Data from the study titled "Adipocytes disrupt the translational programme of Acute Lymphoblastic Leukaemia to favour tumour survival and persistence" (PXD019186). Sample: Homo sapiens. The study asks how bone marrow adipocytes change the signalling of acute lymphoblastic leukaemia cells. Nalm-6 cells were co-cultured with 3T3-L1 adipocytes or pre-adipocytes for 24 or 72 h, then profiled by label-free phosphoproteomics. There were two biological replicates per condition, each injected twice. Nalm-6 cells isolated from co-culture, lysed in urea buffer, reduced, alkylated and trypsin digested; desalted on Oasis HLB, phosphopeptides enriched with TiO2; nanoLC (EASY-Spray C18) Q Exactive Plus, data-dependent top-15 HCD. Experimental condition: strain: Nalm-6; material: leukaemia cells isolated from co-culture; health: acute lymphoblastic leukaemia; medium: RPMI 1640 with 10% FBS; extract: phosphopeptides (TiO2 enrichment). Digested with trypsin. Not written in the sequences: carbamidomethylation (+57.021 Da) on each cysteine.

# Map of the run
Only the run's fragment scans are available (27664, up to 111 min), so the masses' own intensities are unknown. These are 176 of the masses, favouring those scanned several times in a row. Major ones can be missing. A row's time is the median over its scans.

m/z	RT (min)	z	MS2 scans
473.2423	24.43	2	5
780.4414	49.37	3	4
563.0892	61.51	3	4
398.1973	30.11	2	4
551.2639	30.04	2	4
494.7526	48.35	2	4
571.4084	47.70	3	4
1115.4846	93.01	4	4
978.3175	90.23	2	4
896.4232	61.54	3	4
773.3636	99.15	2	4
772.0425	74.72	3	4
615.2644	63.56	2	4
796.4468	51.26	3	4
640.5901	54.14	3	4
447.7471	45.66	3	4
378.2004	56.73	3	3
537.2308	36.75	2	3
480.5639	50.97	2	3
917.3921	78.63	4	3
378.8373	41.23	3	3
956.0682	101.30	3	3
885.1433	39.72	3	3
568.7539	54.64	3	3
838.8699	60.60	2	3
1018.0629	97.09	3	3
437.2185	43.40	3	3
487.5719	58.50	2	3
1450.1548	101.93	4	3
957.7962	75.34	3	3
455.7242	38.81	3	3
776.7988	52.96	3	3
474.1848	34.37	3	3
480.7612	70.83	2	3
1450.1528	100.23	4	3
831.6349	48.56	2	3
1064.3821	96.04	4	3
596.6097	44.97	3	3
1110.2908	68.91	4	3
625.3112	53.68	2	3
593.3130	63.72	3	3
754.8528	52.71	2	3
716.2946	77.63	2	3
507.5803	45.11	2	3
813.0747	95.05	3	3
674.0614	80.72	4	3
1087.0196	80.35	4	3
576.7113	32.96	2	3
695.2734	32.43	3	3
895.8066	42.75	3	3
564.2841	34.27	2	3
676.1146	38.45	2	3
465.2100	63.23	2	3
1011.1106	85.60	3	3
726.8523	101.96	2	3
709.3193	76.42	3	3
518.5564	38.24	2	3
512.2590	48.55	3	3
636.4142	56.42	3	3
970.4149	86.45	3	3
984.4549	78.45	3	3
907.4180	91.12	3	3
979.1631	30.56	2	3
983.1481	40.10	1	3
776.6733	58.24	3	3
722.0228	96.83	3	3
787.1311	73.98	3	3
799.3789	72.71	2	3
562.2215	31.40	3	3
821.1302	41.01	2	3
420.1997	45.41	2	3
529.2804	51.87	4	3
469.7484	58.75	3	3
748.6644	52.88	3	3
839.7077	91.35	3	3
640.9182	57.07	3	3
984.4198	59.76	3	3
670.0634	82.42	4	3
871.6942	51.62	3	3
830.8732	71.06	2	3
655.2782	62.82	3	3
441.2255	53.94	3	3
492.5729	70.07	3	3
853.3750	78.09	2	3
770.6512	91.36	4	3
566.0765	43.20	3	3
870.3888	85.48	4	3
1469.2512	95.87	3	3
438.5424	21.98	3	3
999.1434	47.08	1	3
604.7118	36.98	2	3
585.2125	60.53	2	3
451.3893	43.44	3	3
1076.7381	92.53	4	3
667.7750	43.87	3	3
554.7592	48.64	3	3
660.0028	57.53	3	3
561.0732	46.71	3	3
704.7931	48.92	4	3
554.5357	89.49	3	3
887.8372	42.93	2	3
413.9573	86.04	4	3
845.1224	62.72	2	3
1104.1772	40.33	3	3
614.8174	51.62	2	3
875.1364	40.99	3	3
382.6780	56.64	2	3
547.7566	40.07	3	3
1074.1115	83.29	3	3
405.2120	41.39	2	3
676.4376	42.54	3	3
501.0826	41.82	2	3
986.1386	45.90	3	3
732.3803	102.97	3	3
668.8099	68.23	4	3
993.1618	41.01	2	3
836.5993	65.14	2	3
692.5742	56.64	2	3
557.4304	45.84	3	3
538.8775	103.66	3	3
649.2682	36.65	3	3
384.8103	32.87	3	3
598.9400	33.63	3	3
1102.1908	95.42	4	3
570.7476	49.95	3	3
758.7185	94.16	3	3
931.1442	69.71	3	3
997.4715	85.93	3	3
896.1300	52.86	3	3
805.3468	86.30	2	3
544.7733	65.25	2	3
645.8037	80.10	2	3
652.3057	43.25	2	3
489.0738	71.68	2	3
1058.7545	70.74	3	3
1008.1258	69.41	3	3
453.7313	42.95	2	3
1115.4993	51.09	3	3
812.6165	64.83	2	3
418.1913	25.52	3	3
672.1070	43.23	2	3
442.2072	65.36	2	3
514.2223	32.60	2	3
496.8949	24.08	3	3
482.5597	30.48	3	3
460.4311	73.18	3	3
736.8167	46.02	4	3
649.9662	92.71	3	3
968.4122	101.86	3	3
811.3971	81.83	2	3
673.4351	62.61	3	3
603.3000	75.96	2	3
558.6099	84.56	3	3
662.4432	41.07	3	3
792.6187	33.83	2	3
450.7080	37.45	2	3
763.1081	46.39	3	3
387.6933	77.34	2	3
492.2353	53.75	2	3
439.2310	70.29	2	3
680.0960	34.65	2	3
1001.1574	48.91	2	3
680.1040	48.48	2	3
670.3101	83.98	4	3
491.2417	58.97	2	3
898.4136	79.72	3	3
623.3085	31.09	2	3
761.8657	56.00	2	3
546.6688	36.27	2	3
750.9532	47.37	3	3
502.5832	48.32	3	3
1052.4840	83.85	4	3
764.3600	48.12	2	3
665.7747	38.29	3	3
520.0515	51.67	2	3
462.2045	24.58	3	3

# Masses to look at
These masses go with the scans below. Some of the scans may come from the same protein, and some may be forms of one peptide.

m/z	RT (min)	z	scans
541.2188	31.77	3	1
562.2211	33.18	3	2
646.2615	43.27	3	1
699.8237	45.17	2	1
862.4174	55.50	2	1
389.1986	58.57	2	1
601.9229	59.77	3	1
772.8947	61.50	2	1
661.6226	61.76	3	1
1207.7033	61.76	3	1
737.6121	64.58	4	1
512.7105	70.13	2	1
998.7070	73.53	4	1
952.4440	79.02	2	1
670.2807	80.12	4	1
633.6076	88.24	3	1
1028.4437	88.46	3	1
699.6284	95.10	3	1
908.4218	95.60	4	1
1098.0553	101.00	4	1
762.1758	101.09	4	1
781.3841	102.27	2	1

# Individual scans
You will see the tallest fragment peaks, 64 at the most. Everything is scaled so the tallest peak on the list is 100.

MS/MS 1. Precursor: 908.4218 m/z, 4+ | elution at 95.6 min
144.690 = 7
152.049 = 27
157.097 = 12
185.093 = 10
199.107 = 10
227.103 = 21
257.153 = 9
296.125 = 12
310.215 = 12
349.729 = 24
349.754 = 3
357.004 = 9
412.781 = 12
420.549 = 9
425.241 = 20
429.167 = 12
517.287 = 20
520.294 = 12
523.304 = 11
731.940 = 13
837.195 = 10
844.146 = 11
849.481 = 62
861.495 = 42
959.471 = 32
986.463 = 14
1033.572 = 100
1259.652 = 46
ID: SRIPS(+79.97)PLQPEMQGTPDDEPSEPEPSPSTLIYR (confidence 50%); alternatively S(+79.97)RIPSPLQPEMQGTPDDEPSEPEPSPSTLIYR (confidence 10%); alternatively something else (confidence 40%)
These differ only in where the modification sits.
From: Protein lin-37 homolog (LIN37, Q96GY3), if the peptide is right
What each peak is for the leading candidate:
144.690 = 7 = ?
152.049 = 27 = ?
157.097 = 12 = int PS-CO
185.093 = 10 = int PS
199.107 = 10 = int TP
227.103 = 21 = int PE
257.153 = 9 = ?
296.125 = 12 = ?
310.215 = 12 = ?
349.729 = 24 = ?
349.754 = 3 = ?
357.004 = 9 = ?
412.781 = 12 = ?
420.549 = 9 = ?
425.241 = 20 = y7++
429.167 = 12 = ?
517.287 = 20 = y9++
520.294 = 12 = ?
523.304 = 11 = b5-H3PO4+
731.940 = 13 = ?
837.195 = 10 = ?
844.146 = 11 = ?
849.481 = 62 = y7+
861.495 = 42 = b8-H3PO4+
959.471 = 32 = b8+
986.463 = 14 = ?
1033.572 = 100 = y9+
1259.652 = 46 = y11+

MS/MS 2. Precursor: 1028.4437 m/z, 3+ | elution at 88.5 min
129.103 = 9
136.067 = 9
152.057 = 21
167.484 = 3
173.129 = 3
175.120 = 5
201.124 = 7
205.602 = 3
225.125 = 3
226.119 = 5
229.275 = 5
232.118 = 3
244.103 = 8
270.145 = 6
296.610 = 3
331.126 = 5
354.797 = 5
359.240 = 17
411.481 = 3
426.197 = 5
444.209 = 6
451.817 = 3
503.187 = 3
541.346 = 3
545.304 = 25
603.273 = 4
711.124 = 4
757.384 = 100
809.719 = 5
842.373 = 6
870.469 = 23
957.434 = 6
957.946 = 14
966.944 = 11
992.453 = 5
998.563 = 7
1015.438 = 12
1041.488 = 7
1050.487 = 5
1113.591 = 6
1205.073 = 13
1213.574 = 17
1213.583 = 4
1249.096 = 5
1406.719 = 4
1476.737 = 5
ID: LSSSS(+79.97)PGATVSPSS(+79.97)SDAEYDKLPDADLAR (confidence 15%); alternatively LSSSS(+79.97)PGATVSPS(+79.97)SSDAEYDKLPDADLAR (confidence 10%); alternatively LSSSS(+79.97)PGATVSPSSS(+79.97)DAEYDKLPDADLAR (confidence 10%); alternatively LSSSSPGATVS(+79.97)PSS(+79.97)SDAEYDKLPDADLAR (confidence 5%); alternatively something else (confidence 60%)
These differ only in where the modification sits.
From: Nuclear receptor coactivator 7 (NCOA7, Q8NI08), if the peptide is right
What each peak is for the leading candidate:
129.103 = 9 = ?
136.067 = 9 = ?
152.057 = 21 = ?
167.484 = 3 = ?
173.129 = 3 = a2+
175.120 = 5 = y1+
201.124 = 7 = b2+
205.602 = 3 = ?
225.125 = 3 = ?
226.119 = 5 = int PGA
229.275 = 5 = ?
232.118 = 3 = ?
244.103 = 8 = ?
270.145 = 6 = b3-H2O+
296.610 = 3 = ?
331.126 = 5 = ?
354.797 = 5 = ?
359.240 = 17 = y3+
411.481 = 3 = ?
426.197 = 5 = ?
444.209 = 6 = b5-H3PO4+
451.817 = 3 = ?
503.187 = 3 = ?
541.346 = 3 = ?
545.304 = 25 = y5+
603.273 = 4 = ?
711.124 = 4 = ?
757.384 = 100 = y7+
809.719 = 5 = ?
842.373 = 6 = ?
870.469 = 23 = y8+
957.434 = 6 = ?
957.946 = 14 = ?
966.944 = 11 = ?
992.453 = 5 = ?
998.563 = 7 = y9+
1015.438 = 12 = y18++
1041.488 = 7 = ?
1050.487 = 5 = ?
1113.591 = 6 = y10+
1205.073 = 13 = ?
1213.574 = 17 = ?
1213.583 = 4 = ?
1249.096 = 5 = ?
1406.719 = 4 = ?
1476.737 = 5 = y13+

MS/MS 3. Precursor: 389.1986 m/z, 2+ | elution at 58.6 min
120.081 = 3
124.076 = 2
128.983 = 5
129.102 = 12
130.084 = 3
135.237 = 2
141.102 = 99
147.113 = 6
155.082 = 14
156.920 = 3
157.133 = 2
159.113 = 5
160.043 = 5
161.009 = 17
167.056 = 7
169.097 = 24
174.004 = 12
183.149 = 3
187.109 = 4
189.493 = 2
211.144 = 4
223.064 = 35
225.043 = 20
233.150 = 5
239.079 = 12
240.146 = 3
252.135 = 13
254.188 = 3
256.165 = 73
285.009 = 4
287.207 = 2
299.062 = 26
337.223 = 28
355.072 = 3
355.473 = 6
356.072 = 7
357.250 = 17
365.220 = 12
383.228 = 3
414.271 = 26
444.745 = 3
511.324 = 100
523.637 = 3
ID: S(+79.97)VPGPLK (confidence 95%)
From: Serine/threonine-protein kinase 4 (STK4, Q13043)
What each peak is:
120.081 = 3 = ?
124.076 = 2 = ?
128.983 = 5 = ?
129.102 = 12 = y1-H2O+
130.084 = 3 = y1-NH3+
135.237 = 2 = ?
141.102 = 99 = ?
147.113 = 6 = y1+
155.082 = 14 = int PG
156.920 = 3 = ?
157.133 = 2 = ?
159.113 = 5 = ?
160.043 = 5 = ?
161.009 = 17 = ?
167.056 = 7 = ?
169.097 = 24 = b2-H3PO4+
174.004 = 12 = ?
183.149 = 3 = int PL-CO
187.109 = 4 = ?
189.493 = 2 = ?
211.144 = 4 = int PL
223.064 = 35 = ?
225.043 = 20 = ?
233.150 = 5 = ?
239.079 = 12 = a2+
240.146 = 3 = ?
252.135 = 13 = int PGP
254.188 = 3 = ?
256.165 = 73 = y5++
285.009 = 4 = ?
287.207 = 2 = ?
299.062 = 26 = ?
337.223 = 28 = ?
355.072 = 3 = ?
355.473 = 6 = ?
356.072 = 7 = ?
357.250 = 17 = y3+
365.220 = 12 = int PGPL
383.228 = 3 = ?
414.271 = 26 = y4+
444.745 = 3 = ?
511.324 = 100 = y5+
523.637 = 3 = ?

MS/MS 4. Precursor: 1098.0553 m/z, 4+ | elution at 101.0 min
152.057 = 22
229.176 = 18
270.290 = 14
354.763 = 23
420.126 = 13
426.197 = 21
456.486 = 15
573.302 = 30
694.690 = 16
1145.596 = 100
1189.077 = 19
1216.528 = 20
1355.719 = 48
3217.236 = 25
ID: IEHGALVHHSGTITCLKFYGNRHLISGAEDGLICIWDAK (confidence 10%); alternatively FAVLM(+15.99)WLLT(+79.97)YVGALFNGLTLLLMAVVS(+79.97)MFTLPVVY(+79.97)VK (confidence 10%); alternatively FAVLM(+15.99)WLLTYVGALFNGLT(+79.97)LLLMAVVS(+79.97)MFTLPVVY(+79.97)VK (confidence 10%); alternatively FAVLM(+15.99)WLLTY(+79.97)VGALFNGLTLLLMAVVS(+79.97)MFTLPVVY(+79.97)VK (confidence 5%); alternatively something else (confidence 65%)
What each peak is for the leading candidate: -

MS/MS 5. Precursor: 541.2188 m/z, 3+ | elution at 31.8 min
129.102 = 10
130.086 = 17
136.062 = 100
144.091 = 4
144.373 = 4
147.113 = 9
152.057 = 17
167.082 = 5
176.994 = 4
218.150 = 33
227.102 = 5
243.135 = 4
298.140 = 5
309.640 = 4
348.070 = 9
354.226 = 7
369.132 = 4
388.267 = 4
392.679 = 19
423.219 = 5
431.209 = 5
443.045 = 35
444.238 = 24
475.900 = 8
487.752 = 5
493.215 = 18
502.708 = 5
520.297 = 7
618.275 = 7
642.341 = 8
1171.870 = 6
ID: KRS(+79.97)PS(+79.97)PS(+79.97)PTPEAK (confidence 90%); alternatively KRS(+79.97)PS(+79.97)PSPT(+79.97)PEAK (confidence 5%)
These differ only in where the modification sits.
From: SWI/SNF complex subunit SMARCC2 (SMARCC2, Q8TAQ2)
What each peak is for the leading candidate:
129.102 = 10 = y1-H2O+
130.086 = 17 = y1-NH3+
136.062 = 100 = ?
144.091 = 4 = ?
144.373 = 4 = ?
147.113 = 9 = y1+
152.057 = 17 = ?
167.082 = 5 = ?
176.994 = 4 = ?
218.150 = 33 = y2+
227.102 = 5 = ?
243.135 = 4 = ?
298.140 = 5 = int PEA
309.640 = 4 = b5-H3PO4++
348.070 = 9 = ?
354.226 = 7 = b3-H3PO4+
369.132 = 4 = ?
388.267 = 4 = ?
392.679 = 19 = ?
423.219 = 5 = ?
431.209 = 5 = ?
443.045 = 35 = ?
444.238 = 24 = y4+
475.900 = 8 = ?
487.752 = 5 = ?
493.215 = 18 = ?
502.708 = 5 = ?
520.297 = 7 = ?
618.275 = 7 = b5-H3PO4+
642.341 = 8 = y6+
1171.870 = 6 = ?

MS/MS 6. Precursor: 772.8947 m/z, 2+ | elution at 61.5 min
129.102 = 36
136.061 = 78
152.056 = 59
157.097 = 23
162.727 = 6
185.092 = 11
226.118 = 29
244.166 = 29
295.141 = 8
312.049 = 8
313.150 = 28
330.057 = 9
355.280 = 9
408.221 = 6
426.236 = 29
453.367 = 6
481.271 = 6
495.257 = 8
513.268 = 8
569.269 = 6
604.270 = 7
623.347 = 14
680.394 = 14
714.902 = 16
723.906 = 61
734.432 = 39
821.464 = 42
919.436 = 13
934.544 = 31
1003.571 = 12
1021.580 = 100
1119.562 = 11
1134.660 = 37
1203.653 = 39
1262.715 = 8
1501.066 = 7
ID: SPQLSLSPRPAS(+79.97)PK (confidence 98%)
From: Protein Wiz (WIZ, O95785)
What each peak is:
129.102 = 36 = y1-H2O+
136.061 = 78 = ?
152.056 = 59 = ?
157.097 = 23 = a2+
162.727 = 6 = ?
185.092 = 11 = b2+
226.118 = 29 = int PQ
244.166 = 29 = y2+
295.141 = 8 = b3-H2O+
312.049 = 8 = ?
313.150 = 28 = b3+
330.057 = 9 = ?
355.280 = 9 = ?
408.221 = 6 = b4-H2O+
426.236 = 29 = b4+
453.367 = 6 = ?
481.271 = 6 = ?
495.257 = 8 = b5-H2O+
513.268 = 8 = b5+
569.269 = 6 = ?
604.270 = 7 = ?
623.347 = 14 = ?
680.394 = 14 = y13-H3PO4++
714.902 = 16 = ?
723.906 = 61 = precursor-H3PO4++
734.432 = 39 = y7-H3PO4+
821.464 = 42 = y8-H3PO4+
919.436 = 13 = y8+
934.544 = 31 = y9-H3PO4+
1003.571 = 12 = ?
1021.580 = 100 = y10-H3PO4+
1119.562 = 11 = y10+
1134.660 = 37 = y11-H3PO4+
1203.653 = 39 = b12-H3PO4+
1262.715 = 8 = y12-H3PO4+
1501.066 = 7 = ?

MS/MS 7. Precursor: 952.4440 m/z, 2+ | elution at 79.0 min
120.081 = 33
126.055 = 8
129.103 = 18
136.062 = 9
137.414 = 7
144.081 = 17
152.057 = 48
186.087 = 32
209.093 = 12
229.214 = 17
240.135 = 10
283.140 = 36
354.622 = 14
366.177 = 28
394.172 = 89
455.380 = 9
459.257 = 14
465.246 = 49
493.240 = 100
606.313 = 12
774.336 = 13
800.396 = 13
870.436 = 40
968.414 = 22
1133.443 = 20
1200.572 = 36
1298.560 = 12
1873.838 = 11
ID: (-17.03)-QPGQVIGATTPSTGS(+79.97)PTNK (confidence 70%); alternatively (-17.03)-QPGQVIGATTPS(+79.97)TGSPTNK (confidence 10%); alternatively (-17.03)-QPGQVIGATTPST(+79.97)GSPTNK (confidence 10%)
These differ only in where the modification sits.
From: YEATS domain-containing protein 2 (YEATS2, Q9ULM3)
What each peak is for the leading candidate:
120.081 = 33 = ?
126.055 = 8 = ?
129.103 = 18 = y1-H2O+
136.062 = 9 = ?
137.414 = 7 = ?
144.081 = 17 = ?
152.057 = 48 = ?
186.087 = 32 = int GQ
209.093 = 12 = b2+
229.214 = 17 = ?
240.135 = 10 = ?
283.140 = 36 = int PGQ
354.622 = 14 = ?
366.177 = 28 = a4+
394.172 = 89 = b4+
455.380 = 9 = ?
459.257 = 14 = y4+
465.246 = 49 = a5+
493.240 = 100 = b5+
606.313 = 12 = b6+
774.336 = 13 = ?
800.396 = 13 = ?
870.436 = 40 = y9-H3PO4+
968.414 = 22 = y9+
1133.443 = 20 = ?
1200.572 = 36 = y13-H3PO4+
1298.560 = 12 = y13+
1873.838 = 11 = ?

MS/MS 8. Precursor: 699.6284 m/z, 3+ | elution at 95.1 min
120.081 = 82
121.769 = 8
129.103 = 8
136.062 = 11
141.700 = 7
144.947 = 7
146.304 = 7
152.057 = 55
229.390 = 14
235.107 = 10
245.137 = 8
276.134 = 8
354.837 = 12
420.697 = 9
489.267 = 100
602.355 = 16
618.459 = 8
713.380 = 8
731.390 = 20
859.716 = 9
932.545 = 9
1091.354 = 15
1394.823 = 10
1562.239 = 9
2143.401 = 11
ID: SGSLDDS(+79.97)FSDFQELPASSK (confidence 20%); alternatively SGS(+79.97)LDDSFSDFQELPASSK (confidence 15%); alternatively S(+79.97)GSLDDSFSDFQELPASSK (confidence 15%); alternatively SGSLDDSFS(+79.97)DFQELPASSK (confidence 10%); alternatively something else (confidence 40%)
These differ only in where the modification sits.
From: Synergin gamma (SYNRG, Q9UMZ2), if the peptide is right
What each peak is for the leading candidate:
120.081 = 82 = F immonium
121.769 = 8 = ?
129.103 = 8 = y1-H2O+
136.062 = 11 = ?
141.700 = 7 = ?
144.947 = 7 = ?
146.304 = 7 = ?
152.057 = 55 = ?
229.390 = 14 = ?
235.107 = 10 = int FS
245.137 = 8 = y5++
276.134 = 8 = int FQ
354.837 = 12 = ?
420.697 = 9 = ?
489.267 = 100 = y5+
602.355 = 16 = y6+
618.459 = 8 = ?
713.380 = 8 = y7-H2O+
731.390 = 20 = y7+
859.716 = 9 = ?
932.545 = 9 = ?
1091.354 = 15 = b10+
1394.823 = 10 = ?
1562.239 = 9 = ?
2143.401 = 11 = ?

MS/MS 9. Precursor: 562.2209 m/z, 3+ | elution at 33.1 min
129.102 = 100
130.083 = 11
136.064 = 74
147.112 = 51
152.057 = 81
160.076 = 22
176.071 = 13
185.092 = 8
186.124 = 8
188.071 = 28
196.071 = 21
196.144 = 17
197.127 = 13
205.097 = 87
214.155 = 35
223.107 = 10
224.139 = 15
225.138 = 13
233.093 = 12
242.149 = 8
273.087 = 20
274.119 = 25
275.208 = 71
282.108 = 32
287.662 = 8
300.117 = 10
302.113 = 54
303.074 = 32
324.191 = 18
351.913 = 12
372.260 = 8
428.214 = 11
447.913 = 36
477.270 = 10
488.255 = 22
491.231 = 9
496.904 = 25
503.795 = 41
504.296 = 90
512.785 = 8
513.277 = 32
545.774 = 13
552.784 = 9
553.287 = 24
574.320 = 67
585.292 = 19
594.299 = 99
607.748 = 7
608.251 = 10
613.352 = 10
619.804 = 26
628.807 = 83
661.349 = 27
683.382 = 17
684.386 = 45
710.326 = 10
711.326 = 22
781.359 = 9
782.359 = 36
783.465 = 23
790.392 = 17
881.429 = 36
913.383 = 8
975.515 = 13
ID: S(+79.97)YS(+79.97)PDGKESPSDKK (confidence 95%)
From: Matrin-3 (MATR3, P43243)
What each peak is:
129.102 = 100 = y1-H2O+
130.083 = 11 = ?
136.064 = 74 = ?
147.112 = 51 = y1+
152.057 = 81 = ?
160.076 = 22 = ?
176.071 = 13 = ?
185.092 = 8 = ?
186.124 = 8 = ?
188.071 = 28 = ?
196.071 = 21 = ?
196.144 = 17 = ?
197.127 = 13 = ?
205.097 = 87 = ?
214.155 = 35 = ?
223.107 = 10 = ?
224.139 = 15 = ?
225.138 = 13 = ?
233.093 = 12 = b2-H3PO4+
242.149 = 8 = ?
273.087 = 20 = ?
274.119 = 25 = ?
275.208 = 71 = y2+
282.108 = 32 = int PSD-H2O
287.662 = 8 = y5++
300.117 = 10 = int PSD
302.113 = 54 = ?
303.074 = 32 = a2+
324.191 = 18 = ?
351.913 = 12 = ?
372.260 = 8 = ?
428.214 = 11 = int PSDK
447.913 = 36 = ?
477.270 = 10 = y4+
488.255 = 22 = y9++
491.231 = 9 = ?
496.904 = 25 = ?
503.795 = 41 = ?
504.296 = 90 = ?
512.785 = 8 = ?
513.277 = 32 = ?
545.774 = 13 = y10++
552.784 = 9 = ?
553.287 = 24 = ?
574.320 = 67 = y5+
585.292 = 19 = y11-H2O++
594.299 = 99 = y11++
607.748 = 7 = ?
608.251 = 10 = ?
613.352 = 10 = ?
619.804 = 26 = ?
628.807 = 83 = y12-H3PO4++
661.349 = 27 = y6+
683.382 = 17 = ?
684.386 = 45 = ?
710.326 = 10 = ?
711.326 = 22 = ?
781.359 = 9 = ?
782.359 = 36 = ?
783.465 = 23 = ?
790.392 = 17 = y7+
881.429 = 36 = ?
913.383 = 8 = ?
975.515 = 13 = y9+

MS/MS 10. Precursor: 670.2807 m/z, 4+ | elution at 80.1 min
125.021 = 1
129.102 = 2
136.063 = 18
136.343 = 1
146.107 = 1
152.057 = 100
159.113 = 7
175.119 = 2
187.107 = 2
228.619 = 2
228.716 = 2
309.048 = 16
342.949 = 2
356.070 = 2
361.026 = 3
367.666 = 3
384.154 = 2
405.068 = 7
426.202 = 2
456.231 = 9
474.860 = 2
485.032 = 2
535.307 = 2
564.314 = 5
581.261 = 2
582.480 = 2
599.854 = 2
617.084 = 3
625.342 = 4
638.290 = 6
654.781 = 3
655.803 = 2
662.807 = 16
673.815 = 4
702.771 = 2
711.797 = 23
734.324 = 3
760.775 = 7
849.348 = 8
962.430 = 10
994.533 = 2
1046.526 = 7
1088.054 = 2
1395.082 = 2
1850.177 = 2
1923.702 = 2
ID: RDS(+79.97)FDDRGPS(+79.97)LNPVLDYDHGSR (confidence 90%)
From: Matrin-3 (MATR3, P43243)
What each peak is:
125.021 = 1 = ?
129.102 = 2 = ?
136.063 = 18 = ?
136.343 = 1 = ?
146.107 = 1 = ?
152.057 = 100 = ?
159.113 = 7 = ?
175.119 = 2 = y1+
187.107 = 2 = ?
228.619 = 2 = y4++
228.716 = 2 = ?
309.048 = 16 = ?
342.949 = 2 = ?
356.070 = 2 = ?
361.026 = 3 = ?
367.666 = 3 = y6++
384.154 = 2 = ?
405.068 = 7 = ?
426.202 = 2 = ?
456.231 = 9 = y4+
474.860 = 2 = ?
485.032 = 2 = ?
535.307 = 2 = ?
564.314 = 5 = ?
581.261 = 2 = ?
582.480 = 2 = ?
599.854 = 2 = ?
617.084 = 3 = ?
625.342 = 4 = ?
638.290 = 6 = ?
654.781 = 3 = ?
655.803 = 2 = ?
662.807 = 16 = ?
673.815 = 4 = ?
702.771 = 2 = ?
711.797 = 23 = b12-H3PO4++
734.324 = 3 = y6+
760.775 = 7 = b12++
849.348 = 8 = y7+
962.430 = 10 = y8+
994.533 = 2 = ?
1046.526 = 7 = ?
1088.054 = 2 = ?
1395.082 = 2 = ?
1850.177 = 2 = ?
1923.702 = 2 = ?

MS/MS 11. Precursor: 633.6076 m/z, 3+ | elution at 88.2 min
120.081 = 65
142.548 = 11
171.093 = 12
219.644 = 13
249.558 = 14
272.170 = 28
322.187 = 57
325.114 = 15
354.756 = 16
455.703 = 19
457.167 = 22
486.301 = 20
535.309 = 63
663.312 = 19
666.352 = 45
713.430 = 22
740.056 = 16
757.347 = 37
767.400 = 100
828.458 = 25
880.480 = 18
ID: ETS(+79.97)FGSSENITMTSLSK (confidence 30%); alternatively ETSFGS(+79.97)SENITMTSLSK (confidence 20%); alternatively ETSFGSS(+79.97)ENITMTSLSK (confidence 20%); alternatively ET(+79.97)SFGSSENITMTSLSK (confidence 15%)
These differ only in where the modification sits.
From: Synergin gamma (SYNRG, Q9UMZ2)
What each peak is for the leading candidate:
120.081 = 65 = F immonium
142.548 = 11 = ?
171.093 = 12 = ?
219.644 = 13 = ?
249.558 = 14 = ?
272.170 = 28 = ?
322.187 = 57 = ?
325.114 = 15 = ?
354.756 = 16 = ?
455.703 = 19 = ?
457.167 = 22 = ?
486.301 = 20 = ?
535.309 = 63 = y5+
663.312 = 19 = ?
666.352 = 45 = y6+
713.430 = 22 = ?
740.056 = 16 = ?
757.347 = 37 = ?
767.400 = 100 = y7+
828.458 = 25 = ?
880.480 = 18 = y8+

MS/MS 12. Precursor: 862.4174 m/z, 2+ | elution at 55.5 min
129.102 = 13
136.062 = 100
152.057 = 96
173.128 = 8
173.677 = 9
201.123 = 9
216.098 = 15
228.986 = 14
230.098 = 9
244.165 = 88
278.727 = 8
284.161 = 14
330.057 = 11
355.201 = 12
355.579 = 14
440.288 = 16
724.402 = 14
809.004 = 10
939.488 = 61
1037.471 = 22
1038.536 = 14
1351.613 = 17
ID: ISTASQVSQGTGS(+79.97)PVPK (confidence 75%); alternatively ISTASQVSQGT(+79.97)GSPVPK (confidence 10%)
These differ only in where the modification sits.
From: YEATS domain-containing protein 2 (YEATS2, Q9ULM3)
What each peak is for the leading candidate:
129.102 = 13 = y1-H2O+
136.062 = 100 = ?
152.057 = 96 = ?
173.128 = 8 = a2+
173.677 = 9 = ?
201.123 = 9 = b2+
216.098 = 15 = int SQ
228.986 = 14 = ?
230.098 = 9 = ?
244.165 = 88 = y2+
278.727 = 8 = ?
284.161 = 14 = b3-H2O+
330.057 = 11 = ?
355.201 = 12 = b4-H2O+
355.579 = 14 = ?
440.288 = 16 = y4+
724.402 = 14 = y8-H3PO4+
809.004 = 10 = ?
939.488 = 61 = y10-H3PO4+
1037.471 = 22 = y10+
1038.536 = 14 = ?
1351.613 = 17 = y13+

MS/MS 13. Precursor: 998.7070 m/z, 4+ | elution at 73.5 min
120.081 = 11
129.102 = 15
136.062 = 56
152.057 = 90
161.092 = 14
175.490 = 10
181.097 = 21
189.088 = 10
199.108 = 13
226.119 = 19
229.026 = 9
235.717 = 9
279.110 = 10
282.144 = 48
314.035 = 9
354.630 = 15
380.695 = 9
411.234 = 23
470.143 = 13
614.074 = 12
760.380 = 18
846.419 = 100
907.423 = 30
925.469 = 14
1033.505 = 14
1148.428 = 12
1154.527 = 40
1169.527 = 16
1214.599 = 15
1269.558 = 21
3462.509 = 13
ID: STPTTPQGKPETTFLDQGCSS(+79.97)PVLIDCPHPNCNKK (confidence 20%); alternatively STPTT(+79.97)PQGKPETTFLDQGCSSPVLIDCPHPNCNKK (confidence 20%); alternatively something else (confidence 60%)
These differ only in where the modification sits.
From: Zinc finger protein 608 (ZNF608, Q9ULD9), if the peptide is right
What each peak is for the leading candidate:
120.081 = 11 = F immonium
129.102 = 15 = y1-H2O+
136.062 = 56 = ?
152.057 = 90 = ?
161.092 = 14 = a2+
175.490 = 10 = ?
181.097 = 21 = ?
189.088 = 10 = b2+
199.108 = 13 = ?
226.119 = 19 = ?
229.026 = 9 = ?
235.717 = 9 = ?
279.110 = 10 = ?
282.144 = 48 = ?
314.035 = 9 = ?
354.630 = 15 = ?
380.695 = 9 = y6++
411.234 = 23 = int PQGK
470.143 = 13 = ?
614.074 = 12 = ?
760.380 = 18 = y6+
846.419 = 100 = y14++
907.423 = 30 = ?
925.469 = 14 = ?
1033.505 = 14 = ?
1148.428 = 12 = ?
1154.527 = 40 = y9+
1169.527 = 16 = ?
1214.599 = 15 = ?
1269.558 = 21 = y10+
3462.509 = 13 = ?

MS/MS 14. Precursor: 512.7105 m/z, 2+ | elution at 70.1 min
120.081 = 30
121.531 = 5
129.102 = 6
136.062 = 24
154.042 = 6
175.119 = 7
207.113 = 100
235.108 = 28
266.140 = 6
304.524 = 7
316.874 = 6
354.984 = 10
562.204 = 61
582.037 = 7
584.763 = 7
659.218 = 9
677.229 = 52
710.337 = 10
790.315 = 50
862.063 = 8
ID: SFLDSGY(+79.97)R (confidence 99%)
From: Vinculin (VCL, P18206)
What each peak is:
120.081 = 30 = F immonium
121.531 = 5 = ?
129.102 = 6 = ?
136.062 = 24 = ?
154.042 = 6 = ?
175.119 = 7 = y1+
207.113 = 100 = a2+
235.108 = 28 = b2+
266.140 = 6 = ?
304.524 = 7 = ?
316.874 = 6 = ?
354.984 = 10 = ?
562.204 = 61 = y4+
582.037 = 7 = ?
584.763 = 7 = ?
659.218 = 9 = y5-H2O+
677.229 = 52 = y5+
710.337 = 10 = ?
790.315 = 50 = y6+
862.063 = 8 = ?

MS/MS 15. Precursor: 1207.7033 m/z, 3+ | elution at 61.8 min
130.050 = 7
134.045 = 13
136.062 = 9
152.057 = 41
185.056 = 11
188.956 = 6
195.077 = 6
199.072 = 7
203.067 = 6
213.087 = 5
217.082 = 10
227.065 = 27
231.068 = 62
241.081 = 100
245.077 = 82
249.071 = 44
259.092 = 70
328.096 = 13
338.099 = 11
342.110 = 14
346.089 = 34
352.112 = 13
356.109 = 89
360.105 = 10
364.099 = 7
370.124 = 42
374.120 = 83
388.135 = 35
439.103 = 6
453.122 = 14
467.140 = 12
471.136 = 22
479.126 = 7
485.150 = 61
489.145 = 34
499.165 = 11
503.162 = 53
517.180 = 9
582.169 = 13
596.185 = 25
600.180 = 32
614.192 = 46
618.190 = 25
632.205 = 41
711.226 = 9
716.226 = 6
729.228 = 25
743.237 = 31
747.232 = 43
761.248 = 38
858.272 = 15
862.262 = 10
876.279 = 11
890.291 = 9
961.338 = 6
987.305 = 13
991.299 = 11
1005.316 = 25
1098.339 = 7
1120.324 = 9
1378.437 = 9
ID: EEEEDEEDEEDEEEEEDEEDEDEEEDDDD (confidence 90%)
From: High mobility group protein B1 (HMGB1, P09429)
What each peak is:
130.050 = 7 = ?
134.045 = 13 = y1+
136.062 = 9 = ?
152.057 = 41 = ?
185.056 = 11 = ?
188.956 = 6 = ?
195.077 = 6 = ?
199.072 = 7 = ?
203.067 = 6 = ?
213.087 = 5 = ?
217.082 = 10 = ?
227.065 = 27 = ?
231.068 = 62 = ?
241.081 = 100 = b2-H2O+
245.077 = 82 = ?
249.071 = 44 = y2+
259.092 = 70 = b2+
328.096 = 13 = ?
338.099 = 11 = ?
342.110 = 14 = ?
346.089 = 34 = y3-H2O+
352.112 = 13 = ?
356.109 = 89 = int EED-H2O
360.105 = 10 = int DED
364.099 = 7 = y3+
370.124 = 42 = b3-H2O+
374.120 = 83 = int EED
388.135 = 35 = b3+
439.103 = 6 = ?
453.122 = 14 = ?
467.140 = 12 = ?
471.136 = 22 = ?
479.126 = 7 = y4+
485.150 = 61 = ?
489.145 = 34 = int DEED
499.165 = 11 = b4-H2O+
503.162 = 53 = int EEED
517.180 = 9 = b4+
582.169 = 13 = ?
596.185 = 25 = ?
600.180 = 32 = ?
614.192 = 46 = b5-H2O+
618.190 = 25 = ?
632.205 = 41 = b5+
711.226 = 9 = ?
716.226 = 6 = ?
729.228 = 25 = ?
743.237 = 31 = b6-H2O+
747.232 = 43 = ?
761.248 = 38 = b6+
858.272 = 15 = ?
862.262 = 10 = ?
876.279 = 11 = ?
890.291 = 9 = b7+
961.338 = 6 = ?
987.305 = 13 = b8-H2O+
991.299 = 11 = ?
1005.316 = 25 = b8+
1098.339 = 7 = ?
1120.324 = 9 = ?
1378.437 = 9 = b11+

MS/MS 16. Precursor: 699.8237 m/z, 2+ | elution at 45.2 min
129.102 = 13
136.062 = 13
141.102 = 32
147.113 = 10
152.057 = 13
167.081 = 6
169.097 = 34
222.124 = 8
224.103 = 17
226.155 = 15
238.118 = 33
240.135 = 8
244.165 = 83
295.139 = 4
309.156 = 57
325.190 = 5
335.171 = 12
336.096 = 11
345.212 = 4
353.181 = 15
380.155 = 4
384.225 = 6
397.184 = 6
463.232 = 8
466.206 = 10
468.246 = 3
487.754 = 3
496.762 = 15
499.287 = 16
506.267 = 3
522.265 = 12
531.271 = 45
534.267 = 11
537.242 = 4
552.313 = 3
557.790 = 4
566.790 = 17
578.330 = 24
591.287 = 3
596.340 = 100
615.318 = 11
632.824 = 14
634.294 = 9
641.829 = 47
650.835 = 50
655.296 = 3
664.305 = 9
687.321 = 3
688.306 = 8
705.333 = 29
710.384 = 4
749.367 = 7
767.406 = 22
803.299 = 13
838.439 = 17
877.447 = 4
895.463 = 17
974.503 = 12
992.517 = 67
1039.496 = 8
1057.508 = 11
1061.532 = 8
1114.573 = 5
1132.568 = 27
ID: APAS(+79.97)PGAGNPPGTPK (confidence 99%)
From: Zinc finger protein 608 (ZNF608, Q9ULD9)
What each peak is:
129.102 = 13 = y1-H2O+
136.062 = 13 = ?
141.102 = 32 = a2+
147.113 = 10 = y1+
152.057 = 13 = ?
167.081 = 6 = ?
169.097 = 34 = b2+
222.124 = 8 = b3-H2O+
224.103 = 17 = ?
226.155 = 15 = y2-H2O+
238.118 = 33 = ?
240.135 = 8 = b3+
244.165 = 83 = y2+
295.139 = 4 = ?
309.156 = 57 = b4-H3PO4+
325.190 = 5 = ?
335.171 = 12 = ?
336.096 = 11 = int PAS(+79.97)
345.212 = 4 = y3+
353.181 = 15 = int PPGT
380.155 = 4 = ?
384.225 = 6 = y4-H2O+
397.184 = 6 = int PGAGN
463.232 = 8 = b6-H3PO4+
466.206 = 10 = ?
468.246 = 3 = ?
487.754 = 3 = y11-H2O++
496.762 = 15 = y11++
499.287 = 16 = y5+
506.267 = 3 = ?
522.265 = 12 = ?
531.271 = 45 = y12-H3PO4++
534.267 = 11 = b7-H3PO4+
537.242 = 4 = ?
552.313 = 3 = ?
557.790 = 4 = ?
566.790 = 17 = y13-H3PO4++
578.330 = 24 = y6-H2O+
591.287 = 3 = b8-H3PO4+
596.340 = 100 = y6+
615.318 = 11 = y14-H3PO4++
632.824 = 14 = ?
634.294 = 9 = ?
641.829 = 47 = ?
650.835 = 50 = precursor-H3PO4++
655.296 = 3 = y14-H2O++
664.305 = 9 = y14++
687.321 = 3 = ?
688.306 = 8 = ?
705.333 = 29 = b9-H3PO4+
710.384 = 4 = y7+
749.367 = 7 = ?
767.406 = 22 = y8+
803.299 = 13 = ?
838.439 = 17 = y9+
877.447 = 4 = y10-H2O+
895.463 = 17 = y10+
974.503 = 12 = y11-H2O+
992.517 = 67 = y11+
1039.496 = 8 = ?
1057.508 = 11 = b13-H3PO4+
1061.532 = 8 = y12-H3PO4+
1114.573 = 5 = ?
1132.568 = 27 = y13-H3PO4+

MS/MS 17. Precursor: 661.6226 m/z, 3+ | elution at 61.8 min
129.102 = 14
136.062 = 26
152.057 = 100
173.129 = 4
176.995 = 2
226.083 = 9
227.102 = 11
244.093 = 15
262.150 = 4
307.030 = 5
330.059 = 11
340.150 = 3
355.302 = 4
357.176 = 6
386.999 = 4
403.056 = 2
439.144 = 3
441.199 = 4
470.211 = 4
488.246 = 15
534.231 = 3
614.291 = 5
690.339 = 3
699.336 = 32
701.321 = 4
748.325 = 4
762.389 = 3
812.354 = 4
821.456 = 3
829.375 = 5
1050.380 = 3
ID: QDIMPEVDKQSGS(+79.97)PESR (confidence 85%); alternatively something else (confidence 15%)
From: Nuclear receptor coactivator 7 (NCOA7, Q8NI08)
What each peak is:
129.102 = 14 = ?
136.062 = 26 = ?
152.057 = 100 = ?
173.129 = 4 = ?
176.995 = 2 = ?
226.083 = 9 = b2-H2O+
227.102 = 11 = ?
244.093 = 15 = b2+
262.150 = 4 = y2+
307.030 = 5 = ?
330.059 = 11 = ?
340.150 = 3 = b3-NH3+
355.302 = 4 = ?
357.176 = 6 = b3+
386.999 = 4 = ?
403.056 = 2 = ?
439.144 = 3 = ?
441.199 = 4 = int PEVD
470.211 = 4 = b4-H2O+
488.246 = 15 = y4+
534.231 = 3 = ?
614.291 = 5 = y6-H3PO4+
690.339 = 3 = ?
699.336 = 32 = ?
701.321 = 4 = y7-H3PO4+
748.325 = 4 = ?
762.389 = 3 = ?
812.354 = 4 = ?
821.456 = 3 = ?
829.375 = 5 = y8-H3PO4+
1050.380 = 3 = ?

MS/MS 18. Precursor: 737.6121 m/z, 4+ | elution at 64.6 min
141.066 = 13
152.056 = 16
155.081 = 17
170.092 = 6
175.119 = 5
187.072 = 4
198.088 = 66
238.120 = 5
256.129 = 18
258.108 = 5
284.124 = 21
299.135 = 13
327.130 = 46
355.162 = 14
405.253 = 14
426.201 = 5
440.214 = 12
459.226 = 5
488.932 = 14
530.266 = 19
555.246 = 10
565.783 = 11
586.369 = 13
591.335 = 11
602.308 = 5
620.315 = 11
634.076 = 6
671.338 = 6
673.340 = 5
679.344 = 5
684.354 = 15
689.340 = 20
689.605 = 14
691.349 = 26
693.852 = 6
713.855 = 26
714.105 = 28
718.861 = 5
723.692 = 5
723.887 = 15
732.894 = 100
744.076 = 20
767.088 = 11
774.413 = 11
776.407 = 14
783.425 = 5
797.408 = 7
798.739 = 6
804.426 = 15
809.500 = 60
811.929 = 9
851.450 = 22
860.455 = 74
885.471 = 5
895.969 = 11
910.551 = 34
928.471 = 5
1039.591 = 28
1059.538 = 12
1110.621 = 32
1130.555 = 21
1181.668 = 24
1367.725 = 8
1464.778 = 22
ID: S(+79.97)AGELPAAHTAAAPGTPGEAAETPARPGLAK (confidence 99%)
From: SH2B adapter protein 3 (SH2B3, Q9UQQ2)
What each peak is:
141.066 = 13 = b2-H3PO4+
152.056 = 16 = ?
155.081 = 17 = int PG
170.092 = 6 = ?
175.119 = 5 = ?
187.072 = 4 = int GE
198.088 = 66 = b3-H3PO4+
238.120 = 5 = int PGT-H2O
256.129 = 18 = int PGT
258.108 = 5 = int AGE
284.124 = 21 = int PGE
299.135 = 13 = ?
327.130 = 46 = b4-H3PO4+
355.162 = 14 = int PGEA
405.253 = 14 = y8++
426.201 = 5 = int PGEAA
440.214 = 12 = b5-H3PO4+
459.226 = 5 = b10-H3PO4++
488.932 = 14 = y15+++
530.266 = 19 = b12-H3PO4++
555.246 = 10 = ?
565.783 = 11 = b13-H3PO4++
586.369 = 13 = ?
591.335 = 11 = y12++
602.308 = 5 = ?
620.315 = 11 = ?
634.076 = 6 = ?
671.338 = 6 = ?
673.340 = 5 = ?
679.344 = 5 = b8-H3PO4+
684.354 = 15 = ?
689.340 = 20 = ?
689.605 = 14 = ?
691.349 = 26 = ?
693.852 = 6 = ?
713.855 = 26 = ?
714.105 = 28 = ?
718.861 = 5 = ?
723.692 = 5 = ?
723.887 = 15 = y15-H2O++
732.894 = 100 = y15++
744.076 = 20 = ?
767.088 = 11 = ?
774.413 = 11 = y16-H2O++
776.407 = 14 = ?
783.425 = 5 = y16++
797.408 = 7 = ?
798.739 = 6 = ?
804.426 = 15 = ?
809.500 = 60 = y8+
811.929 = 9 = y17++
851.450 = 22 = y18-H2O++
860.455 = 74 = y18++
885.471 = 5 = ?
895.969 = 11 = y19++
910.551 = 34 = y9+
928.471 = 5 = ?
1039.591 = 28 = y10+
1059.538 = 12 = ?
1110.621 = 32 = y11+
1130.555 = 21 = b13-H3PO4+
1181.668 = 24 = y12+
1367.725 = 8 = y14+
1464.778 = 22 = y15+

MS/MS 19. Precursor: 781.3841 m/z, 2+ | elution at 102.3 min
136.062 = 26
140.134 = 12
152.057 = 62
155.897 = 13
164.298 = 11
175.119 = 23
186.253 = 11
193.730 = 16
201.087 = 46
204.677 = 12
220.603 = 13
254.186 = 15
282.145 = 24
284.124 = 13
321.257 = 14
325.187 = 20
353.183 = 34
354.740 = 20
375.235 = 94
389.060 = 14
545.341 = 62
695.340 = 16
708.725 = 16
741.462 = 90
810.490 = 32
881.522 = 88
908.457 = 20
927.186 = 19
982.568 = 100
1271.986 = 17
ID: (-17.03)-QGLAETAS(+79.97)PVAVSLR (confidence 99%)
From: Pericentriolar material 1 protein (PCM1, Q15154)
What each peak is:
136.062 = 26 = ?
140.134 = 12 = ?
152.057 = 62 = ?
155.897 = 13 = ?
164.298 = 11 = ?
175.119 = 23 = y1+
186.253 = 11 = ?
193.730 = 16 = ?
201.087 = 46 = int AE
204.677 = 12 = ?
220.603 = 13 = ?
254.186 = 15 = ?
282.145 = 24 = b3+
284.124 = 13 = ?
321.257 = 14 = ?
325.187 = 20 = a4+
353.183 = 34 = b4+
354.740 = 20 = ?
375.235 = 94 = y3+
389.060 = 14 = ?
545.341 = 62 = y5+
695.340 = 16 = ?
708.725 = 16 = ?
741.462 = 90 = y7+
810.490 = 32 = y8-H3PO4+
881.522 = 88 = y9-H3PO4+
908.457 = 20 = y8+
927.186 = 19 = ?
982.568 = 100 = y10-H3PO4+
1271.986 = 17 = ?

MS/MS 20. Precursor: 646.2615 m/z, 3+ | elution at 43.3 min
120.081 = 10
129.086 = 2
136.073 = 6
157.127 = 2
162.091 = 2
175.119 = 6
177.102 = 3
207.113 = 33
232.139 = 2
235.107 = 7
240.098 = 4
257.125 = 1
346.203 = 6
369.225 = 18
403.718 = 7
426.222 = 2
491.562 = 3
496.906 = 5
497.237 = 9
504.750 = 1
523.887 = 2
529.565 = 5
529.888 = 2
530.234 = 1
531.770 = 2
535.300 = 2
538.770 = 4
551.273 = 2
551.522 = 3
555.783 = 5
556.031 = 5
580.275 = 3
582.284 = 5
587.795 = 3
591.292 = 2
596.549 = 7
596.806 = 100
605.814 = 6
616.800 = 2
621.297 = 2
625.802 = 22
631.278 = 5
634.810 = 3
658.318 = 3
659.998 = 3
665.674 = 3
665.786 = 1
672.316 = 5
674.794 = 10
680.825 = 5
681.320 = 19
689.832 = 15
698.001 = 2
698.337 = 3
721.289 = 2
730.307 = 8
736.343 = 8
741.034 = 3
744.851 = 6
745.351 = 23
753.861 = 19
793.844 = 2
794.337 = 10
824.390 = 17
ID: SFQQS(+79.97)SLSRDS(+79.97)QGHGR (confidence 20%); alternatively SFQQS(+79.97)S(+79.97)LSRDSQGHGR (confidence 20%); alternatively SFQQSS(+79.97)LSRDS(+79.97)QGHGR (confidence 15%); alternatively SFQQSSLS(+79.97)RDS(+79.97)QGHGR (confidence 10%); alternatively something else (confidence 35%)
These differ only in where the modification sits.
From: Matrin-3 (MATR3, P43243), if the peptide is right
What each peak is for the leading candidate:
120.081 = 10 = F immonium
129.086 = 2 = ?
136.073 = 6 = ?
157.127 = 2 = ?
162.091 = 2 = ?
175.119 = 6 = y1+
177.102 = 3 = ?
207.113 = 33 = a2+
232.139 = 2 = y2+
235.107 = 7 = b2+
240.098 = 4 = ?
257.125 = 1 = ?
346.203 = 6 = ?
369.225 = 18 = ?
403.718 = 7 = ?
426.222 = 2 = y4+
491.562 = 3 = ?
496.906 = 5 = ?
497.237 = 9 = ?
504.750 = 1 = ?
523.887 = 2 = ?
529.565 = 5 = ?
529.888 = 2 = ?
530.234 = 1 = ?
531.770 = 2 = ?
535.300 = 2 = ?
538.770 = 4 = ?
551.273 = 2 = ?
551.522 = 3 = ?
555.783 = 5 = ?
556.031 = 5 = ?
580.275 = 3 = ?
582.284 = 5 = ?
587.795 = 3 = ?
591.292 = 2 = y11-H3PO4++
596.549 = 7 = ?
596.806 = 100 = ?
605.814 = 6 = ?
616.800 = 2 = ?
621.297 = 2 = ?
625.802 = 22 = ?
631.278 = 5 = y11-H2O++
634.810 = 3 = ?
658.318 = 3 = ?
659.998 = 3 = ?
665.674 = 3 = ?
665.786 = 1 = ?
672.316 = 5 = ?
674.794 = 10 = y12-H3PO4++
680.825 = 5 = ?
681.320 = 19 = ?
689.832 = 15 = ?
698.001 = 2 = ?
698.337 = 3 = ?
721.289 = 2 = y6+
730.307 = 8 = ?
736.343 = 8 = ?
741.034 = 3 = ?
744.851 = 6 = ?
745.351 = 23 = ?
753.861 = 19 = ?
793.844 = 2 = ?
794.337 = 10 = ?
824.390 = 17 = ?

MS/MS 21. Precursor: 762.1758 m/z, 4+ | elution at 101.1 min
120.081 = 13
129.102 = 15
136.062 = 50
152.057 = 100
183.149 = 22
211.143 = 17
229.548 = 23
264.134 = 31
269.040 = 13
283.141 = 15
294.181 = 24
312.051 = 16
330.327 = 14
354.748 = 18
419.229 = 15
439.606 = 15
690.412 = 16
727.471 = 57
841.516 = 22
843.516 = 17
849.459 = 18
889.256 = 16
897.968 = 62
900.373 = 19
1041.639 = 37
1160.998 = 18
ID: S(+79.97)PPLKPIQPKPTIMGEPITVNPALVSLK (confidence 90%)
From: Zinc finger protein 608 (ZNF608, Q9ULD9)
What each peak is:
120.081 = 13 = ?
129.102 = 15 = y1-H2O+
136.062 = 50 = ?
152.057 = 100 = ?
183.149 = 22 = ?
211.143 = 17 = ?
229.548 = 23 = ?
264.134 = 31 = b3-H3PO4+
269.040 = 13 = ?
283.141 = 15 = int NPA
294.181 = 24 = ?
312.051 = 16 = ?
330.327 = 14 = ?
354.748 = 18 = ?
419.229 = 15 = ?
439.606 = 15 = ?
690.412 = 16 = b13-H3PO4++
727.471 = 57 = y7+
841.516 = 22 = y8+
843.516 = 17 = b8-H3PO4+
849.459 = 18 = ?
889.256 = 16 = ?
897.968 = 62 = b16++
900.373 = 19 = ?
1041.639 = 37 = y10+
1160.998 = 18 = ?

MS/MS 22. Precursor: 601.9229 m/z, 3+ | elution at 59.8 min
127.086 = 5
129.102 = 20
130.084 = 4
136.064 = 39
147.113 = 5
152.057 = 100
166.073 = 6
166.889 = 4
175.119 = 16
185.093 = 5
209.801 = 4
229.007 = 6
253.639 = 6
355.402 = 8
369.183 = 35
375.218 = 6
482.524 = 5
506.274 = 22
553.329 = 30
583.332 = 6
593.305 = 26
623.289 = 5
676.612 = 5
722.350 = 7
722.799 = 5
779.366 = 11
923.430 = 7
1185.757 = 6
ID: T(+79.97)HSTSSSLGSGESPFSR (confidence 30%); alternatively THSTSSS(+79.97)LGSGESPFSR (confidence 15%); alternatively THSTSS(+79.97)SLGSGESPFSR (confidence 10%); alternatively THSTS(+79.97)SSLGSGESPFSR (confidence 10%); alternatively something else (confidence 35%)
These differ only in where the modification sits.
From: Protein NDRG3 (NDRG3, Q9UGV2), if the peptide is right
What each peak is for the leading candidate:
127.086 = 5 = ?
129.102 = 20 = ?
130.084 = 4 = ?
136.064 = 39 = ?
147.113 = 5 = ?
152.057 = 100 = ?
166.073 = 6 = ?
166.889 = 4 = ?
175.119 = 16 = y1+
185.093 = 5 = ?
209.801 = 4 = ?
229.007 = 6 = ?
253.639 = 6 = y4++
355.402 = 8 = ?
369.183 = 35 = ?
375.218 = 6 = ?
482.524 = 5 = ?
506.274 = 22 = y4+
553.329 = 30 = ?
583.332 = 6 = ?
593.305 = 26 = y5+
623.289 = 5 = ?
676.612 = 5 = ?
722.350 = 7 = y6+
722.799 = 5 = ?
779.366 = 11 = y7+
923.430 = 7 = y9+
1185.757 = 6 = ?

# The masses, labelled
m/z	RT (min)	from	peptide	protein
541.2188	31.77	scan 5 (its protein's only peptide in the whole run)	KRS(+79.97)PS(+79.97)PS(+79.97)PTPEAK (site uncertain)	SMARCC2 (rests on one peptide)
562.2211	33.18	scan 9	S(+79.97)YS(+79.97)PDGKESPSDKK	MATR3
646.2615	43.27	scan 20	SFQQS(+79.97)SLSRDS(+79.97)QGHGR (only a guess)	MATR3, if the peptide is right
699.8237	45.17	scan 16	APAS(+79.97)PGAGNPPGTPK	ZNF608
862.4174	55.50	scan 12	ISTASQVSQGTGS(+79.97)PVPK (site uncertain)	YEATS2
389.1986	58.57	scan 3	S(+79.97)VPGPLK	STK4
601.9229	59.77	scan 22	T(+79.97)HSTSSSLGSGESPFSR (only a guess)	NDRG3, if the peptide is right
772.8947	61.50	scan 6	SPQLSLSPRPAS(+79.97)PK	WIZ
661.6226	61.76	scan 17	QDIMPEVDKQSGS(+79.97)PESR	NCOA7
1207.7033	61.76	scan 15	EEEEDEEDEEDEEEEEDEEDEDEEEDDDD	HMGB1
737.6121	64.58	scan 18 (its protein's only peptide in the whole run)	S(+79.97)AGELPAAHTAAAPGTPGEAAETPARPGLAK	SH2B3 (rests on one peptide)
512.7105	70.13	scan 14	SFLDSGY(+79.97)R	VCL
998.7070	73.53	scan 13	STPTTPQGKPETTFLDQGCSS(+79.97)PVLIDCPHPNCNKK (only a guess)	ZNF608, if the peptide is right
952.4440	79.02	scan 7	(-17.03)-QPGQVIGATTPSTGS(+79.97)PTNK (site uncertain)	YEATS2
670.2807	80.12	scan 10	RDS(+79.97)FDDRGPS(+79.97)LNPVLDYDHGSR	MATR3
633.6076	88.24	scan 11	ETS(+79.97)FGSSENITMTSLSK (site uncertain)	SYNRG
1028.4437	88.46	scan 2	LSSSS(+79.97)PGATVSPSS(+79.97)SDAEYDKLPDADLAR (only a guess)	NCOA7, if the peptide is right
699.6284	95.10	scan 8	SGSLDDS(+79.97)FSDFQELPASSK (only a guess)	SYNRG, if the peptide is right
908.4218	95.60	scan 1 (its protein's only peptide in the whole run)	SRIPS(+79.97)PLQPEMQGTPDDEPSEPEPSPSTLIYR (uncertain)	LIN37, if the peptide is right (rests on one peptide)
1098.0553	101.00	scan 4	IEHGALVHHSGTITCLKFYGNRHLISGAEDGLICIWDAK (only a guess)	-
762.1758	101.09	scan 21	S(+79.97)PPLKPIQPKPTIMGEPITVNPALVSLK	ZNF608
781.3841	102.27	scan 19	(-17.03)-QGLAETAS(+79.97)PVAVSLR	PCM1

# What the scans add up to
- Scans 7 and 12: 2 peptides of YEATS domain-containing protein 2 (YEATS2, Q9ULM3). These scans cover residues 505-540 of its 1422 residues.
- Scans 9 and 10: 2 peptides of Matrin-3 (MATR3, P43243). These scans cover residues 186-207 and 596-609 of its 847 residues. Scan 20 may belong here too.
- Scans 16 and 21: 2 peptides of Zinc finger protein 608 (ZNF608, Q9ULD9). These scans cover residues 624-638 and 782-809 of its 1512 residues. Scan 13 may belong here too.